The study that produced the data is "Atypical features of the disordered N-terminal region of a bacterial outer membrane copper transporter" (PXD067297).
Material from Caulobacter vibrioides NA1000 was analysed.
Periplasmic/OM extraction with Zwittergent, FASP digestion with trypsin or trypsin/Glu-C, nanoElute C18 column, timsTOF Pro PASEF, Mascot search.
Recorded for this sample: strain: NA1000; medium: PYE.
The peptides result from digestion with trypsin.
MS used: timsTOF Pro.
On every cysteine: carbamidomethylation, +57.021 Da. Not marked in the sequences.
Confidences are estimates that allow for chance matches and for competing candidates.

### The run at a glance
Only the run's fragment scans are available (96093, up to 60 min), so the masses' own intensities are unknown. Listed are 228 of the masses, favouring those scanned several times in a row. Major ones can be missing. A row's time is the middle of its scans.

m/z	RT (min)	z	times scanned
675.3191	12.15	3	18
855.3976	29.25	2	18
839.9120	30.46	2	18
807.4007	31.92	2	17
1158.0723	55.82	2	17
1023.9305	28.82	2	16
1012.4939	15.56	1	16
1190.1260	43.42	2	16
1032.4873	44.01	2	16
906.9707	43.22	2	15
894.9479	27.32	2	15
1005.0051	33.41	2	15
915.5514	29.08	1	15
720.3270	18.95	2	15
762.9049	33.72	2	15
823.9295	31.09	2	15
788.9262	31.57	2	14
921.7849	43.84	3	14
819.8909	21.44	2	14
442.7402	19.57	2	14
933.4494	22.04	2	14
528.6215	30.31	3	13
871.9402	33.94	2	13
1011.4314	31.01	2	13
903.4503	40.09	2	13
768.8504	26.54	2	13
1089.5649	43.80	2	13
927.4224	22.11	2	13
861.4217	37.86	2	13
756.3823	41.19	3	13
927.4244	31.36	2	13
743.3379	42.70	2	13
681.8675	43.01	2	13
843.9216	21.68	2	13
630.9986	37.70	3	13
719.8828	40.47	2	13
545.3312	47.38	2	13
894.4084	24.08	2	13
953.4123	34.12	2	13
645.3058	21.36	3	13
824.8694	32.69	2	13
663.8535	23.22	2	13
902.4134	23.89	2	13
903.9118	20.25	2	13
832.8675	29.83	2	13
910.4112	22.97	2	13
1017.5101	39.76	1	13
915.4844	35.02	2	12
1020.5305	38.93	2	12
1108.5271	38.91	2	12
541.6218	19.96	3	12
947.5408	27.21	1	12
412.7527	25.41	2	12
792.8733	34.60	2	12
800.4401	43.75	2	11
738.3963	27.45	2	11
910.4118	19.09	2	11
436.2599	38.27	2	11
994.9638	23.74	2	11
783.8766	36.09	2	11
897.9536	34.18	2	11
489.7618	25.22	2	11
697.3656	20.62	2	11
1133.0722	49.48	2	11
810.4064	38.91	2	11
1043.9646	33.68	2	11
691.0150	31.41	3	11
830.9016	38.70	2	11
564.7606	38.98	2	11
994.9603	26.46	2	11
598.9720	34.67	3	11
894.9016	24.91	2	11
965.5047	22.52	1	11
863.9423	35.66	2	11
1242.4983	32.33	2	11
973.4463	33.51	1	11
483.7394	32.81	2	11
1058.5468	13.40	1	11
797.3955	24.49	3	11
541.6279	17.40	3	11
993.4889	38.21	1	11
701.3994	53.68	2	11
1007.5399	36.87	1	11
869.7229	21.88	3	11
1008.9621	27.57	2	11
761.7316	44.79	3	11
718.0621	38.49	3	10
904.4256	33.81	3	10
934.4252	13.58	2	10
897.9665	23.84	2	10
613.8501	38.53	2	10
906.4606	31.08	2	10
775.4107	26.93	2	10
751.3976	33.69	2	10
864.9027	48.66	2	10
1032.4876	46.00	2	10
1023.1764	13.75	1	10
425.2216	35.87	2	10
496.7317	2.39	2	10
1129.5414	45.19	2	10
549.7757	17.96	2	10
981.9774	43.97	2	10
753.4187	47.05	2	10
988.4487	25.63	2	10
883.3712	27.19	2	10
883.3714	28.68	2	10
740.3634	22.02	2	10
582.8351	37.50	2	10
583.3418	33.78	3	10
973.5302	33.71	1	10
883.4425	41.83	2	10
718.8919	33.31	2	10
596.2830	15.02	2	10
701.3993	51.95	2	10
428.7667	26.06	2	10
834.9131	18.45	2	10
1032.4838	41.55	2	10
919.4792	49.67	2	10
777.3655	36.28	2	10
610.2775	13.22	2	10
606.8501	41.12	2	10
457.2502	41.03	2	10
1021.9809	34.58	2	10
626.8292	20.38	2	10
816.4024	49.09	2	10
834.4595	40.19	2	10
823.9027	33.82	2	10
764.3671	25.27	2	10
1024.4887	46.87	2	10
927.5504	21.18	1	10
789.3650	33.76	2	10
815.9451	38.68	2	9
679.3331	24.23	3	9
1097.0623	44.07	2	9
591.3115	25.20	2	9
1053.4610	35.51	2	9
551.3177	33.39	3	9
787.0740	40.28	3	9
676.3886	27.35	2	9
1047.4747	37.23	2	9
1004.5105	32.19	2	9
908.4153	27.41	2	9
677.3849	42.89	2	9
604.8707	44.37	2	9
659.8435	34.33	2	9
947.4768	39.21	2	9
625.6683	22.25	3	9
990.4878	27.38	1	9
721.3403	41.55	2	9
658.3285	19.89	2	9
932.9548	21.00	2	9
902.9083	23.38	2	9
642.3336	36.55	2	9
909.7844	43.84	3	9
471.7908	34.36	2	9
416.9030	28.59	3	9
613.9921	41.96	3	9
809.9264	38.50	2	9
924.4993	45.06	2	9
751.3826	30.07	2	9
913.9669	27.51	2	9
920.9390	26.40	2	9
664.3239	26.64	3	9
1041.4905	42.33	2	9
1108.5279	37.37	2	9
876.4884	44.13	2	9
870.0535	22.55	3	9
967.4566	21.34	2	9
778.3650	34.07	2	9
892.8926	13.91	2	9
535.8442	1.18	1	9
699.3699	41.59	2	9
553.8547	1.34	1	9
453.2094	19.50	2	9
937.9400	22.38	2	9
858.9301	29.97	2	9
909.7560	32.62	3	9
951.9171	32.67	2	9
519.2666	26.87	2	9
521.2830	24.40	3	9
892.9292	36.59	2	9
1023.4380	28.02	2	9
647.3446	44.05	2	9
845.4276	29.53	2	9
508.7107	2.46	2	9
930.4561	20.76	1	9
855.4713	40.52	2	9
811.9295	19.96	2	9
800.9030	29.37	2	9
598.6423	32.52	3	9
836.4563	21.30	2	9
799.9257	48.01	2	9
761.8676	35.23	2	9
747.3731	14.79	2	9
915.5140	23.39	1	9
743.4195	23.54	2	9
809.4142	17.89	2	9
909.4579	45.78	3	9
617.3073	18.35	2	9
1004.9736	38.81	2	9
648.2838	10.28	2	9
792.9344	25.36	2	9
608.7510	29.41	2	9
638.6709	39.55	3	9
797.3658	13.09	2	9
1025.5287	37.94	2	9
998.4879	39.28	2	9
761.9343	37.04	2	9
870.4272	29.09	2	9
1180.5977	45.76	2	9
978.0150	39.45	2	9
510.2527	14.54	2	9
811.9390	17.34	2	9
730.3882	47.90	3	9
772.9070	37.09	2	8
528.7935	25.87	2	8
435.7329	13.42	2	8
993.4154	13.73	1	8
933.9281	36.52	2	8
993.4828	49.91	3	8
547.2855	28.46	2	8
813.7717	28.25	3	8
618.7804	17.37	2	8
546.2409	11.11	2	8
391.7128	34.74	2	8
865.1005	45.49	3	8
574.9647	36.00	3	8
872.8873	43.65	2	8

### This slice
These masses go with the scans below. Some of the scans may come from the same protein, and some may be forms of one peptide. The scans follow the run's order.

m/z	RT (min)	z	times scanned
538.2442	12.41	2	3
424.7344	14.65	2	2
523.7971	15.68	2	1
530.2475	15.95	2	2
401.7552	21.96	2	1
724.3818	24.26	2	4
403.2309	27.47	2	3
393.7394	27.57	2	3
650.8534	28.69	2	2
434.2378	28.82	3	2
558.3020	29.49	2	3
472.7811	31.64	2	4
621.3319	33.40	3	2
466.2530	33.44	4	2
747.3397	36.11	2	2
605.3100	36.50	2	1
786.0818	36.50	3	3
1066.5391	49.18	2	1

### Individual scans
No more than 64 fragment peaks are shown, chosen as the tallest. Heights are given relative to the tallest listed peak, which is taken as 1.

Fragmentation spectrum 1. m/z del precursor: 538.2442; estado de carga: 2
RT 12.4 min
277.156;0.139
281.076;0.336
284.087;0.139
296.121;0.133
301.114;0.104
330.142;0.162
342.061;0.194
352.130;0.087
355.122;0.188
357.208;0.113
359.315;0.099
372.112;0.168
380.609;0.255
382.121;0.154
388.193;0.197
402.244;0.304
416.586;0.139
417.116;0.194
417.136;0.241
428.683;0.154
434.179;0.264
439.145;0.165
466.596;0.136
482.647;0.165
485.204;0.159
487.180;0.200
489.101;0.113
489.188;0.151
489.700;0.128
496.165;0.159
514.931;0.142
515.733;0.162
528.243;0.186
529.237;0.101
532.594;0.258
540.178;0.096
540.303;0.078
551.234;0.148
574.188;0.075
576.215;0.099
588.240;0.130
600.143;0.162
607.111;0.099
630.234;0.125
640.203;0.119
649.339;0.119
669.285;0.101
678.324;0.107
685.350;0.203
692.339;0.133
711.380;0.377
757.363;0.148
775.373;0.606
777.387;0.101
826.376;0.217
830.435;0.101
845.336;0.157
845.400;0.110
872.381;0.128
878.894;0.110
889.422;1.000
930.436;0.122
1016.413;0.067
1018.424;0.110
Match: ADNPEM[Oxidation]VAGR (fairly high)
From: UDP-N-acetylmuramate--L-alanine ligase (murC, B8H086)
Fragment annotation: 402.24 y4; 678.32 y6; 775.37 y7; 388.19 y7^2+; 889.42 y8; 301.11 b3; 711.38 y7-CH4SO; 757.36 y7-H2O; 872.38 y8-NH3; 284.09 b3-NH3; 529.24 p-H2O^2+

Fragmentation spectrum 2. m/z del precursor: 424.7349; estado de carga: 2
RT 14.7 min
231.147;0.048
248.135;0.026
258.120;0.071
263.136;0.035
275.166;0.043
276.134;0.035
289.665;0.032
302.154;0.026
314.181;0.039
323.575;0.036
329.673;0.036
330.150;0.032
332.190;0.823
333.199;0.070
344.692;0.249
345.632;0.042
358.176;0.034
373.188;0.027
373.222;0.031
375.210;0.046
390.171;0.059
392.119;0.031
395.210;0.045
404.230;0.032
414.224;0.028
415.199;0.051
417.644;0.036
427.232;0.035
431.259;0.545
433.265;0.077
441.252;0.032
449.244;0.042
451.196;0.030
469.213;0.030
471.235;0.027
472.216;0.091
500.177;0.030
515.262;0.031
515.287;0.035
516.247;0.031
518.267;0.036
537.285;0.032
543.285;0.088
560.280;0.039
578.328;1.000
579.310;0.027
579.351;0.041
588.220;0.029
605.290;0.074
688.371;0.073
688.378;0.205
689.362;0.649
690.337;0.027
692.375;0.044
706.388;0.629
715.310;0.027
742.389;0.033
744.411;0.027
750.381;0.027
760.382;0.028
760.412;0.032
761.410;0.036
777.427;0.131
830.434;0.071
Match: AAQFVGGAK (high)
From: Large ribosomal subunit protein uL4 (rplD, B8H4D5)
Fragment annotation: 275.17 y3; 332.19 y4; 431.26 y5; 578.33 y6; 289.67 y6^2+; 706.39 y7; 777.43 y8; 314.18 y4-H2O; 689.36 y7-NH3; 760.41 y8-NH3; 276.13 internal-QF

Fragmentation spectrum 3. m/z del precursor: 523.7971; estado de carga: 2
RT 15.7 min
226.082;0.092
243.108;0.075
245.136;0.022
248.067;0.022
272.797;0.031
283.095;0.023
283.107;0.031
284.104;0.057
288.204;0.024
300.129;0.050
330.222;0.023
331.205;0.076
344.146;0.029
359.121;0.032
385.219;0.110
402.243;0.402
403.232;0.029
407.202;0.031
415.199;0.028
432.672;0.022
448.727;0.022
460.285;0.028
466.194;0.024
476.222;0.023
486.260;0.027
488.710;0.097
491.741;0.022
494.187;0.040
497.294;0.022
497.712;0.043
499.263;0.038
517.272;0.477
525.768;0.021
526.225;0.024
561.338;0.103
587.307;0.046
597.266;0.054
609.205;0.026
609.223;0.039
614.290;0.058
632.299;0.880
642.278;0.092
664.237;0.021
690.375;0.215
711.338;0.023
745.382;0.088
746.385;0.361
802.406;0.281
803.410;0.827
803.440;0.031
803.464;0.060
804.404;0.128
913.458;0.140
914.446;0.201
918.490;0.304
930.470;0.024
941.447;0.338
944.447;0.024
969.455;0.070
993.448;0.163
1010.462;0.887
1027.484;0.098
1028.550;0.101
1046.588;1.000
Match: KDIETATLR (fairly high)
From: Uncharacterized protein (CCNA_00925, A0A0H3C6N9)
Fragment annotation: 288.20 y2; 460.29 y4; 561.34 y5; 690.38 y6; 803.46 y7; 918.49 y8; 486.26 b4; 587.31 b5; 1046.59 p
Probable second peptide in the scan: NQGLDDAGVR [z=2] - 243.11 b2; 300.13 b3; 517.27 y5; 632.30 y6; 745.38 y7; 802.41 y8; 930.47 y9

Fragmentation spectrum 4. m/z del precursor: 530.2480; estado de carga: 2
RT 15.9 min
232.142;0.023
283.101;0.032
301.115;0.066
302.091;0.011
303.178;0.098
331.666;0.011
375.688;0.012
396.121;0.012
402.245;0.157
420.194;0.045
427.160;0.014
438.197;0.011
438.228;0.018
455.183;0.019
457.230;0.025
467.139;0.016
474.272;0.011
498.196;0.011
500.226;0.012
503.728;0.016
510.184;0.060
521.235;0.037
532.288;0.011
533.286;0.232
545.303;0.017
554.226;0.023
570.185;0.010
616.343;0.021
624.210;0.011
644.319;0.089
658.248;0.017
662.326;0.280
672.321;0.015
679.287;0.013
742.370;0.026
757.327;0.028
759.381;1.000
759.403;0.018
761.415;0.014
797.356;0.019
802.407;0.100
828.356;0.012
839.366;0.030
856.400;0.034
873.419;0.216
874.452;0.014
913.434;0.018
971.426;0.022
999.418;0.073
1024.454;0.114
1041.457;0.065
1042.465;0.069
Compared with scan 1, this peptide measures about 15.99 Da lighter. The peaks in common include scan 1's b3 and y4. Moved by the same mass: scan 1's y6 to 662.33, y7 to 759.38, y8 to 873.42.
Match: ADNPEMVAGR (high)
From: UDP-N-acetylmuramate--L-alanine ligase (murC, B8H086)
Fragment annotation: 232.14 y2; 303.18 y3; 402.25 y4; 533.29 y5; 662.33 y6; 331.67 y6^2+; 759.38 y7; 873.42 y8; 301.12 b3; 658.25 b6; 757.33 b7; 828.36 b8; 644.32 y6-H2O; 856.40 y8-NH3; 971.43 y9-NH3; 283.10 b3-H2O; 510.18 b5-NH3; 521.24 p-H2O^2+

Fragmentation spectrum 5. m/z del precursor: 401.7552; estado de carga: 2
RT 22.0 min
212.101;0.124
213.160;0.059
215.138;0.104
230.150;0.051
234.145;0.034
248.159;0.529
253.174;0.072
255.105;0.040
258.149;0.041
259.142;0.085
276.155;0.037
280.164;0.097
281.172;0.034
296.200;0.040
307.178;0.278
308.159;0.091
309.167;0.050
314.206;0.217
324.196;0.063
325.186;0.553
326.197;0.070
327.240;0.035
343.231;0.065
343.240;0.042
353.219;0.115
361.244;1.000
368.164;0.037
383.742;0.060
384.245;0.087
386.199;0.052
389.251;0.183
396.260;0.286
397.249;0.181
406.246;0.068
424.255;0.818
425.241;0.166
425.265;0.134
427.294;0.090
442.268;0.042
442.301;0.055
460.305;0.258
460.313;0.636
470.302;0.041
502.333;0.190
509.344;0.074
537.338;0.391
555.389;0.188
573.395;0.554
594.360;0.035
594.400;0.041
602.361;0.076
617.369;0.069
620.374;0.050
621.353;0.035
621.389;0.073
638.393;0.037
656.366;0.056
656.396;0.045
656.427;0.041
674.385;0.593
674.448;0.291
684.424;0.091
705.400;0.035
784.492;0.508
Match: QTLVLTK (high)
From: Large ribosomal subunit protein uL4 (rplD, B8H4D5)
Fragment annotation: 248.16 y2; 361.24 y3; 460.31 y4; 573.40 y5; 674.45 y6; 442.27 b4; 656.40 b6; 230.15 y2-H2O; 343.23 y3-H2O; 442.30 y4-H2O; 555.39 y5-H2O; 656.43 y6-H2O; 212.10 b2-H2O; 325.19 b3-H2O; 424.26 b4-H2O; 425.24 b4-NH3; 537.34 b5-H2O; 638.39 b6-H2O; 213.16 internal-LV; 215.14 internal-TL; 314.21 internal-TLV; 427.29 internal-TLVL

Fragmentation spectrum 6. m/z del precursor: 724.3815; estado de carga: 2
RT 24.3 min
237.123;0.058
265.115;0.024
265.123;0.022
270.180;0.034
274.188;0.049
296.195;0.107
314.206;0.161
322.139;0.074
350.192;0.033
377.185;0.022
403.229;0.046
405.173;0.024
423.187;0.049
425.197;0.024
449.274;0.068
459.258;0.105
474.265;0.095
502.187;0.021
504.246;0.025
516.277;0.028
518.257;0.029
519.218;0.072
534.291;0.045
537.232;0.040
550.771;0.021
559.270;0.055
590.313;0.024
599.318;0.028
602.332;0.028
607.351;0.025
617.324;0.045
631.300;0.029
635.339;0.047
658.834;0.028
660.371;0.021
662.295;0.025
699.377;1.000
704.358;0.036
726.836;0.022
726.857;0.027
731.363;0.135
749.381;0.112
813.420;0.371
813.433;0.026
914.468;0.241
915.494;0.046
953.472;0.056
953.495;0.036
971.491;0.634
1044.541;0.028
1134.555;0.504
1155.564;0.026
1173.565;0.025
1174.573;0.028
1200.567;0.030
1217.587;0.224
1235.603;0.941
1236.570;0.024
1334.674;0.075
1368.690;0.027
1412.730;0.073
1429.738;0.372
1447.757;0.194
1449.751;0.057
Match: LVTYGTNPQAEVR (high)
From: UDP-N-acetylmuramate--L-alanine ligase (murC, B8H086)
Fragment annotation: 274.19 y2; 403.23 y3; 474.27 y4; 699.38 y6; 350.19 y6^2+; 813.42 y7; 914.47 y8; 971.49 y9; 1134.56 y10; 1235.60 y11; 1334.67 y12; 314.21 b3; 534.29 b5; 635.34 b6; 749.38 b7; 1174.57 b11; 953.47 y9-H2O; 559.27 y10-NH3^2+; 1217.59 y11-H2O; 658.83 y12-H2O^2+; 296.20 b3-H2O; 459.26 b4-H2O; 516.28 b5-H2O; 617.32 b6-H2O; 1447.76 p; 322.14 internal-TYG; 423.19 internal-TYGT

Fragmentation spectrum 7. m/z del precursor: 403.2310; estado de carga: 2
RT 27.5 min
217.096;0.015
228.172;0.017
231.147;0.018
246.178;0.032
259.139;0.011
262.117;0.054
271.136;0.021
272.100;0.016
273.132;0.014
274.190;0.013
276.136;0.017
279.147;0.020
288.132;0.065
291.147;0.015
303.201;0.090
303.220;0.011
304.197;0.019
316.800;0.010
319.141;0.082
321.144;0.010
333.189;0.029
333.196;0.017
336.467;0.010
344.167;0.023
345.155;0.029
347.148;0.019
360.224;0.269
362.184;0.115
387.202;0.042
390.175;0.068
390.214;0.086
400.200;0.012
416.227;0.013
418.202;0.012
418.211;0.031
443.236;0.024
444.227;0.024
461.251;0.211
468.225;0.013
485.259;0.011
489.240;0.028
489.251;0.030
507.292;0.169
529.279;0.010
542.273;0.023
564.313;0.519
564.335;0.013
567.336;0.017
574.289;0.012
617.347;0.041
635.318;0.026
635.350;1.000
Match: GLAGFGGVK (high)
From: UDP-N-acetylmuramate--L-alanine ligase (murC, B8H086)
Fragment annotation: 246.18 y2; 303.20 y3; 360.22 y4; 507.29 y5; 564.31 y6; 635.35 y7; 228.17 y2-H2O; 542.27 b7-H2O; 262.12 internal-GFG; 276.14 internal-AGF; 319.14 internal-GFGG

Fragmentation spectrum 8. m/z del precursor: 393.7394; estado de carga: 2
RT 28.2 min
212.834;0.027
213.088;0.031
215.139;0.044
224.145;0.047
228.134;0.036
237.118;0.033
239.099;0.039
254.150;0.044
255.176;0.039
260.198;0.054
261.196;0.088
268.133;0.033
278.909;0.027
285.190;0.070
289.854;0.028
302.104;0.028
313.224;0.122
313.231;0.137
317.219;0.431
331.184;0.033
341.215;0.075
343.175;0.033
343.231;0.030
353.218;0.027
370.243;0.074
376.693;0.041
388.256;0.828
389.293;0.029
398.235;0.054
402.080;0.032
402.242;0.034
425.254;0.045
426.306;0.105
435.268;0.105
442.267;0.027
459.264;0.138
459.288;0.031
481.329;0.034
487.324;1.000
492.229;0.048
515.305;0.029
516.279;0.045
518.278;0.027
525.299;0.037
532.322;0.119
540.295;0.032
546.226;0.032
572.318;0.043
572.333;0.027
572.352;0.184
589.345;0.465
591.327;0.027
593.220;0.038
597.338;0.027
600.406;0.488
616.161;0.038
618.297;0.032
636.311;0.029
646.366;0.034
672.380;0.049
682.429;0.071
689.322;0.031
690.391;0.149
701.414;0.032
Match: DALVAGLK (high)
From: UDP-N-acetylmuramate--L-alanine ligase (murC, B8H086)
Fragment annotation: 260.20 y2; 317.22 y3; 388.26 y4; 487.32 y5; 600.41 y6; 370.24 y4-H2O; 228.13 internal-VAG

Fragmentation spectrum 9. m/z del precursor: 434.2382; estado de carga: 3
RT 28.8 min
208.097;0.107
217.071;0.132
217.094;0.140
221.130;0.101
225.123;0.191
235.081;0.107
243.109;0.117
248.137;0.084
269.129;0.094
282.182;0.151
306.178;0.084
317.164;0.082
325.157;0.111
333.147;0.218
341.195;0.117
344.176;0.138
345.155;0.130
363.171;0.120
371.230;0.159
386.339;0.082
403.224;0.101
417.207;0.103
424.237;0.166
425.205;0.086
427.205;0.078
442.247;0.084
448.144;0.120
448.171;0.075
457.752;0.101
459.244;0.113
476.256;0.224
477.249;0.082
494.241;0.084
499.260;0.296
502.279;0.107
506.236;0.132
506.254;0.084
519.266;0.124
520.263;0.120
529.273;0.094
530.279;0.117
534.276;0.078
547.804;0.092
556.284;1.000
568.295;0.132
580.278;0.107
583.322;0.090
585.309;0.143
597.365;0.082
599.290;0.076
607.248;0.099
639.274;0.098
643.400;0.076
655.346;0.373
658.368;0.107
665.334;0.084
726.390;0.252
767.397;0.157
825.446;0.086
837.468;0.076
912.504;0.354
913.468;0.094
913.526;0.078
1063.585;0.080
Match: LQFSVAVGGTHGK (high)
From: UDP-N-acetylmuramate--L-alanine ligase (murC, B8H086)
Fragment annotation: 341.20 y3; 442.25 y4; 499.26 y5; 556.28 y6; 655.35 y7; 726.39 y8; 825.45 y9; 912.50 y10; 530.28 y11^2+; 476.26 b4; 424.24 y4-H2O; 585.31 y12-H2O^2+; 225.12 b2-NH3

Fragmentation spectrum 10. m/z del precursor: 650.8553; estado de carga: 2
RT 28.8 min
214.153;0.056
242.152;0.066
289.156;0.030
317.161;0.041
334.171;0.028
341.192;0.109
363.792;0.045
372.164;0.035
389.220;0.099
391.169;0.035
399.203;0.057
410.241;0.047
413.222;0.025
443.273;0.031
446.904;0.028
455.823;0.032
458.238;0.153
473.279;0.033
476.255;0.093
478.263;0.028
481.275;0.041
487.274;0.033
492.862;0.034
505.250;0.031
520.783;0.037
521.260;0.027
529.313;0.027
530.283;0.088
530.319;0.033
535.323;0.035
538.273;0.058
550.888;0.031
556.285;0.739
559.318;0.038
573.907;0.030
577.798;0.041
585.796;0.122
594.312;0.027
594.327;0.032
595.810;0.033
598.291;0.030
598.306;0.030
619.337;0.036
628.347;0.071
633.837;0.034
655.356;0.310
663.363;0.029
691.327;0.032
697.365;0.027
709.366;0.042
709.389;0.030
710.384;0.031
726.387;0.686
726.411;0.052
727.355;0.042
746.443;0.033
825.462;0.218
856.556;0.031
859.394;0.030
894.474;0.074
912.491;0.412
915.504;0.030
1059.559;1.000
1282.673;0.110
The same neutral mass as scan 9, at another charge and at about the same time. Shared peaks include that scan's b4, y3, y6, y7, y8, y9, y10 and y11^2+.
Match: LQFSVAVGGTHGK (high)
From: UDP-N-acetylmuramate--L-alanine ligase (murC, B8H086)
Fragment annotation: 341.19 y3; 556.29 y6; 655.36 y7; 726.39 y8; 825.46 y9; 912.49 y10; 1059.56 y11; 530.28 y11^2+; 594.31 y12^2+; 242.15 b2; 389.22 b3; 476.26 b4; 577.80 b12^2+; 538.27 y6-H2O; 709.37 y8-NH3; 894.47 y10-H2O; 585.80 y12-NH3^2+; 458.24 b4-H2O; 628.35 b6-H2O; 214.15 a2

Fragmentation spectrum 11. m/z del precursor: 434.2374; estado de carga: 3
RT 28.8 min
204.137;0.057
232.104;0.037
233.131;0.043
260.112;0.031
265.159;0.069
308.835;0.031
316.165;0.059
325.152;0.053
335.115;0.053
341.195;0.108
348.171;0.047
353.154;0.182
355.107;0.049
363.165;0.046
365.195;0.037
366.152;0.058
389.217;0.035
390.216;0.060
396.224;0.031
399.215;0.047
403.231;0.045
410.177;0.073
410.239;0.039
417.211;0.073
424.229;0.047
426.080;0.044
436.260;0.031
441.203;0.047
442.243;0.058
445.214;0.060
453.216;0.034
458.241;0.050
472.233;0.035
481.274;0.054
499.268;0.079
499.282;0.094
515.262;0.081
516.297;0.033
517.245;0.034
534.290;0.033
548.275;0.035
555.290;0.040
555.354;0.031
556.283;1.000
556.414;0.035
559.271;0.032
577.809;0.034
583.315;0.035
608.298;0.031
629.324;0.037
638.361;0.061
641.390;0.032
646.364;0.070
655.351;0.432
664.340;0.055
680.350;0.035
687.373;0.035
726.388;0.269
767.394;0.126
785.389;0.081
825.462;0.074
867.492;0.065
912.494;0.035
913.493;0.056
The same precursor as scan 9 and at about the same time. Recurring here: that scan's y3, y4, y5, y6, y7, y8, y9 and y10.
Match: LQFSVAVGGTHGK (high)
From: UDP-N-acetylmuramate--L-alanine ligase (murC, B8H086)
Fragment annotation: 204.14 y2; 341.20 y3; 442.24 y4; 499.27 y5; 556.28 y6; 655.35 y7; 726.39 y8; 825.46 y9; 912.49 y10; 389.22 b3; 646.36 b6; 577.81 b12^2+; 424.23 y4-H2O; 458.24 b4-H2O; 629.32 b6-NH3; 363.17 internal-QFS

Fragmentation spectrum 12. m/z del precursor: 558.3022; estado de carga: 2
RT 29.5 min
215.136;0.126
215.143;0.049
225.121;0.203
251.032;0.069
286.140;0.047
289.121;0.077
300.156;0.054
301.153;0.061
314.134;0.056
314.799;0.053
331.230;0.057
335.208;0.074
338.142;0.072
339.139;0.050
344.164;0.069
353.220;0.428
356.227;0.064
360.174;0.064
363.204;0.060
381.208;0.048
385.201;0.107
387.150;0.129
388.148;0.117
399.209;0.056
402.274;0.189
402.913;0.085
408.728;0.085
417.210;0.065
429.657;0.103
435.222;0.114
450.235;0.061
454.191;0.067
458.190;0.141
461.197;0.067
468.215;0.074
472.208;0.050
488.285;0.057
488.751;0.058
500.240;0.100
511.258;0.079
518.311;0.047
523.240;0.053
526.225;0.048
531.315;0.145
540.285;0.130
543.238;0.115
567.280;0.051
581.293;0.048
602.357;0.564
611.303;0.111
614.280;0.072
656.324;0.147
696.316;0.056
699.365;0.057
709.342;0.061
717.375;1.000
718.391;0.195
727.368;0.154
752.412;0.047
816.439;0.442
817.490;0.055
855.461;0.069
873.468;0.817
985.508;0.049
Match: ELGVDAEAIAK (high)
From: UDP-N-acetylmuramate--L-alanine ligase (murC, B8H086)
Fragment annotation: 331.23 y3; 402.27 y4; 531.32 y5; 602.36 y6; 717.38 y7; 816.44 y8; 408.73 y8^2+; 873.47 y9; 300.16 b3; 699.37 y7-H2O; 855.46 y9-H2O; 225.12 b2-H2O; 381.21 b4-H2O; 567.28 b6-H2O; 696.32 b7-H2O; 215.14 a2; 286.14 internal-VDA; 387.15 internal-DAEA

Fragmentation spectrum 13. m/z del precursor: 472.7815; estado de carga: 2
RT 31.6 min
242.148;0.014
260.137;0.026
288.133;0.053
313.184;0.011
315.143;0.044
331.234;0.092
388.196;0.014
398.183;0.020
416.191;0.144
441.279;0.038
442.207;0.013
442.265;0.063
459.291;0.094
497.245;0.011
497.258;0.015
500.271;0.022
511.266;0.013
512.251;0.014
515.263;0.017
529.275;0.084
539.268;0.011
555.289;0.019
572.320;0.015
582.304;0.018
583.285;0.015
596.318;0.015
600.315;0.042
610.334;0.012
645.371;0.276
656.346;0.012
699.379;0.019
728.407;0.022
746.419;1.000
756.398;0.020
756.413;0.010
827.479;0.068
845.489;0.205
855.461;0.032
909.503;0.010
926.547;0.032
Match: VVTWQLAK (high)
From: Large ribosomal subunit protein uL4 (rplD, B8H4D5)
Fragment annotation: 331.23 y3; 459.29 y4; 645.37 y5; 746.42 y6; 845.49 y7; 441.28 y4-H2O; 442.27 y4-NH3; 728.41 y6-H2O; 827.48 y7-H2O; 596.32 b5-H2O; 242.15 internal-QL; 260.14 internal-TW-CO; 288.13 internal-TW; 315.14 internal-WQ; 398.18 internal-TWQ-H2O; 416.19 internal-TWQ; 515.26 internal-VTWQ; 529.28 internal-TWQL

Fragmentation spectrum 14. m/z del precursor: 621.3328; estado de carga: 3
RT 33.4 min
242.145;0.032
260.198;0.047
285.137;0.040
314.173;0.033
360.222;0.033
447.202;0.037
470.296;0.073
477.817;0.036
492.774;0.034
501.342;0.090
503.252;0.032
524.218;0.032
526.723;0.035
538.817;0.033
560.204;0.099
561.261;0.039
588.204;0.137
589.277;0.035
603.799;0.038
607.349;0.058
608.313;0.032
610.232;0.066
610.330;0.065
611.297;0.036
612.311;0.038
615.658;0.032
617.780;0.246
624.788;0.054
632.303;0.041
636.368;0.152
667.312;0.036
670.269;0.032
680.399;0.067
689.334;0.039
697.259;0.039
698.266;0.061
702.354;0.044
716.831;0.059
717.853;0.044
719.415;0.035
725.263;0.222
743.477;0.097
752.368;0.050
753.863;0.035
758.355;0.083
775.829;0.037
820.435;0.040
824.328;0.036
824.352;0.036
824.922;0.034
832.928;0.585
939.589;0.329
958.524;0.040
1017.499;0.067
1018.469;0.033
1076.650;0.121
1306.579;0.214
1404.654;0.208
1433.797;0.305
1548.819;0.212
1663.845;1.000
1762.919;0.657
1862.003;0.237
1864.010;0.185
Match: VVDDYGHHPVEIAAVLK (high)
From: UDP-N-acetylmuramate--L-alanine ligase (murC, B8H086)
Fragment annotation: 260.20 y2; 501.34 y5; 743.48 y7; 939.59 y9; 470.30 y9^2+; 1076.65 y10; 1433.80 y13; 1548.82 y14; 1663.85 y15; 1762.92 y16; 314.17 b3; 624.79 b11^2+; 752.37 b14^2+; 615.66 p-NH3^3+

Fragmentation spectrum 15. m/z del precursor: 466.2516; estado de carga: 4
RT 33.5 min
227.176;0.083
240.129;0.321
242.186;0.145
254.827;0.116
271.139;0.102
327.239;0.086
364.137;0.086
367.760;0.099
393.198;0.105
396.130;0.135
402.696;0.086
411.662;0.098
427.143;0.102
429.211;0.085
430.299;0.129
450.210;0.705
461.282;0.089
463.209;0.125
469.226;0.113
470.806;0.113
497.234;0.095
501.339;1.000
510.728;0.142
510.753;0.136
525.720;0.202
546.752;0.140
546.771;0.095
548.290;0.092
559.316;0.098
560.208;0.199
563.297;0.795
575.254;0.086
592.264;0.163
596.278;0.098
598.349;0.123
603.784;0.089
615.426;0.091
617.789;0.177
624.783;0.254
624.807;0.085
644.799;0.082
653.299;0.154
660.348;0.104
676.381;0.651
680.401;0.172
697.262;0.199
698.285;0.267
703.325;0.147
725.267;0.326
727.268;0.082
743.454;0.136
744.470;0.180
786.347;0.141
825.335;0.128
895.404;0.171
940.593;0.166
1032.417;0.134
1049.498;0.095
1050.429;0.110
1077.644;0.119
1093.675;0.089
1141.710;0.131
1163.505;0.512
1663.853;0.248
Same neutral mass as scan 14, in a different charge state and at about the same time. Shared peaks include that scan's b11^2+, y5 and y15.
Match: VVDDYGHHPVEIAAVLK (high)
From: UDP-N-acetylmuramate--L-alanine ligase (murC, B8H086)
Fragment annotation: 430.30 y4; 501.34 y5; 743.45 y7; 1663.85 y15; 592.26 b5; 786.35 b7; 510.73 b9^2+; 624.78 b11^2+; 242.19 y2-H2O; 598.35 y11-H2O^2+

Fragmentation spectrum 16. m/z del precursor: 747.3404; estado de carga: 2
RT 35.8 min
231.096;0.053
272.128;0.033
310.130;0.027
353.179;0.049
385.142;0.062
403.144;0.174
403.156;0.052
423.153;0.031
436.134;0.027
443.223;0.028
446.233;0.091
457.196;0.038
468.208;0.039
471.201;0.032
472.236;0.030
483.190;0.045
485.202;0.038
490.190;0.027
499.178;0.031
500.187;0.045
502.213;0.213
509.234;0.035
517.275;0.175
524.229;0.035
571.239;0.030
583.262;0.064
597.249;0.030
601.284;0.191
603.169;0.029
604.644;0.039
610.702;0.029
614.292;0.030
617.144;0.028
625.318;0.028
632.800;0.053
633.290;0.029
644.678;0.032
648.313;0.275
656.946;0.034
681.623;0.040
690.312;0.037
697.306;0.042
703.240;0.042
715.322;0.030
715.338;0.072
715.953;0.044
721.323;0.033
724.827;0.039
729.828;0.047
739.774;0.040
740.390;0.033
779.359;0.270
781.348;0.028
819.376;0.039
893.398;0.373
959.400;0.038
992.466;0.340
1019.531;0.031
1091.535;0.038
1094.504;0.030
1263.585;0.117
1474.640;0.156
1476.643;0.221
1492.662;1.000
Match: TEGDVVNMMADGVR (high)
From: Aminobenzoyl-glutamate transport protein (CCNA_00782, A0A0H3C6A0)
Fragment annotation: 446.23 y4; 517.28 y5; 648.31 y6; 779.36 y7; 893.40 y8; 992.47 y9; 1091.54 y10; 1263.59 y12; 231.10 b2; 403.14 b4; 502.21 b5; 601.28 b6; 715.32 b7; 385.14 b4-H2O; 583.26 b6-H2O; 697.31 b7-H2O; 959.40 b9-H2O

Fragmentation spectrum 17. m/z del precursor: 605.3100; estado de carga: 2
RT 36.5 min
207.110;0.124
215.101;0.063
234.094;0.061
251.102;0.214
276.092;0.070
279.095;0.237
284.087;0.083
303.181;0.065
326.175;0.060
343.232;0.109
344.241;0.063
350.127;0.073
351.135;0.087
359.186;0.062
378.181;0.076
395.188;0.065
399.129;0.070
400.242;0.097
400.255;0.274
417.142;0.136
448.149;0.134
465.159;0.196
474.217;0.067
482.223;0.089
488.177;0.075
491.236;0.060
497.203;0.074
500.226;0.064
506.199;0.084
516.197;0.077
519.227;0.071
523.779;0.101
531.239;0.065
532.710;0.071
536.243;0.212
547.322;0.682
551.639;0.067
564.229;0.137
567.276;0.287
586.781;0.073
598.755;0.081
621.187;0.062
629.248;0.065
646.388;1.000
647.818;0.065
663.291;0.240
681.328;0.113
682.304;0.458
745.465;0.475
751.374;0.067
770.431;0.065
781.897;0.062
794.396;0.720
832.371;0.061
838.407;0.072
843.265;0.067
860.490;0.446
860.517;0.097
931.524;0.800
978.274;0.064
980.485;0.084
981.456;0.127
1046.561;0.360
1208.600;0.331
Match: YDADVVFGPVK (high)
From: Holdfast glycosyl transferase family 2 protein HfsL (hfsL, A0A0H3C8V6)
Fragment annotation: 343.23 y3; 400.26 y4; 547.32 y5; 646.39 y6; 745.47 y7; 860.49 y8; 931.52 y9; 1046.56 y10; 523.78 y10^2+; 279.10 b2; 465.16 b4; 564.23 b5; 663.29 b6; 251.10 a2; 215.10 internal-DV

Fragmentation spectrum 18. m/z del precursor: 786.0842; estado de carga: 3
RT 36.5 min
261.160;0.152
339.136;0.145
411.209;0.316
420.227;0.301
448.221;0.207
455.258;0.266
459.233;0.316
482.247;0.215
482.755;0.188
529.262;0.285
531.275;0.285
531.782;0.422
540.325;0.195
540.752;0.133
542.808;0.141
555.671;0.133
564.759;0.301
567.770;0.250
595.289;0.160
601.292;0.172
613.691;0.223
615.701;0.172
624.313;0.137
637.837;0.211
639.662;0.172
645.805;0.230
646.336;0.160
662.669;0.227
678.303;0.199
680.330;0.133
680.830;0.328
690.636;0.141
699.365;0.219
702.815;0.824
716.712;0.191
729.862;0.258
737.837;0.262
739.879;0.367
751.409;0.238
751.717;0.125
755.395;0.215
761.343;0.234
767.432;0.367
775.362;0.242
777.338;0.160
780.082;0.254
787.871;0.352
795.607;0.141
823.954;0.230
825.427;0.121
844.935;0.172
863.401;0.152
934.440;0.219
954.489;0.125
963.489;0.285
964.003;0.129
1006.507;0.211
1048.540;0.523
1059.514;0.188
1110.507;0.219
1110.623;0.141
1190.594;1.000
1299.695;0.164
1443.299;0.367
Match: IFIGHDAAHVEGASAIVYSTAVK (fairly high)
From: UDP-N-acetylmuramate--L-alanine ligase (murC, B8H086)
Fragment annotation: 767.43 y7; 963.49 y19^2+; 1048.54 y21^2+; 699.37 y21^3+; 261.16 b2; 825.43 b8; 531.28 b10^2+; 1190.59 b11; 624.31 b12^2+; 844.94 b17^2+; 954.49 y19-H2O^2+; 729.86 b15-H2O^2+; 780.08 p-H2O^3+

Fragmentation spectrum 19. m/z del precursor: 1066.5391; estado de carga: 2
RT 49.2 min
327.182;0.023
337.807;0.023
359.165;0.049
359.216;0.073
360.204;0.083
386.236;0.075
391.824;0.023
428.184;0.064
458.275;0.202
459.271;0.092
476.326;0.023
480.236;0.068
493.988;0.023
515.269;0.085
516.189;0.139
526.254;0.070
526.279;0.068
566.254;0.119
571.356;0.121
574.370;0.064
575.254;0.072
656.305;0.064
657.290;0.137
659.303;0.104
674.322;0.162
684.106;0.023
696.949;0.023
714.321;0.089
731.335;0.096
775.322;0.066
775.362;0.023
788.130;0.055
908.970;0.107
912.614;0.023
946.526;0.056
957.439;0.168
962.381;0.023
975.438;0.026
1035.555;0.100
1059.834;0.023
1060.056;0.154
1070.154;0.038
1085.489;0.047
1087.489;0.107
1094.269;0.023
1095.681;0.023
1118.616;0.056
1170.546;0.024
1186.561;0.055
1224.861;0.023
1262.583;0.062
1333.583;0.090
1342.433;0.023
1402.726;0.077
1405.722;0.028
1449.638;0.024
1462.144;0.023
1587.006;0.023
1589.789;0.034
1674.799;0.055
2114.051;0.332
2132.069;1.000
Match: VSNIEMGPEGATFDIIVSPR (fairly high)
From: UDP-N-acetylmuramate--L-alanine ligase (murC, B8H086)
Fragment annotation: 458.28 y4; 571.36 y5; 946.53 y8; 1118.62 y10; 1589.79 y15; 674.32 b6; 731.34 b7; 957.44 b9; 1085.49 b11; 1186.56 b12; 1674.80 b16; 526.25 b5-NH3; 656.31 b6-H2O; 657.29 b6-NH3; 714.32 b7-NH3; 2132.07 p

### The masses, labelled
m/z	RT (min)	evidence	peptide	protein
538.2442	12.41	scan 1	ADNPEM[Oxidation]VAGR	murC
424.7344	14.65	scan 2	AAQFVGGAK	rplD
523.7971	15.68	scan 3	KDIETATLR	Uncharacterized protein (A0A0H3C6N9)
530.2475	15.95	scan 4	ADNPEMVAGR	murC
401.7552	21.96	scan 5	QTLVLTK	rplD
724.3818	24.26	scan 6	LVTYGTNPQAEVR	murC
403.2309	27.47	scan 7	GLAGFGGVK	murC
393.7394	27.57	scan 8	DALVAGLK	murC
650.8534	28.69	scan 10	LQFSVAVGGTHGK	murC
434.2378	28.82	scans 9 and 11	LQFSVAVGGTHGK	murC
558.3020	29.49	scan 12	ELGVDAEAIAK	murC
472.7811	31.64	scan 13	VVTWQLAK	rplD
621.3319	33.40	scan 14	VVDDYGHHPVEIAAVLK	murC
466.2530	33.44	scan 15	VVDDYGHHPVEIAAVLK	murC
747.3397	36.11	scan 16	TEGDVVNMMADGVR	Aminobenzoyl-glutamate transport protein (A0A0H3C6A0)
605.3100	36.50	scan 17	YDADVVFGPVK	hfsL
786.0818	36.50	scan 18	IFIGHDAAHVEGASAIVYSTAVK	murC
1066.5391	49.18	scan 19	VSNIEMGPEGATFDIIVSPR	murC

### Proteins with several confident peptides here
- Scans 1, 4, 6, 7, 8, 9, 10, 11, 12, 14, 15, 18 and 19: 9 peptides of UDP-N-acetylmuramate--L-alanine ligase (murC, B8H086). These scans cover residues 60-92, 111-123, 240-272, 304-323, 337-353 and 412-419 of its 473 residues.
- Scans 2, 5 and 13: 3 peptides of Large ribosomal subunit protein uL4 (rplD, B8H4D5). These scans cover residues 36-43, 80-88 and 190-196 of its 212 residues.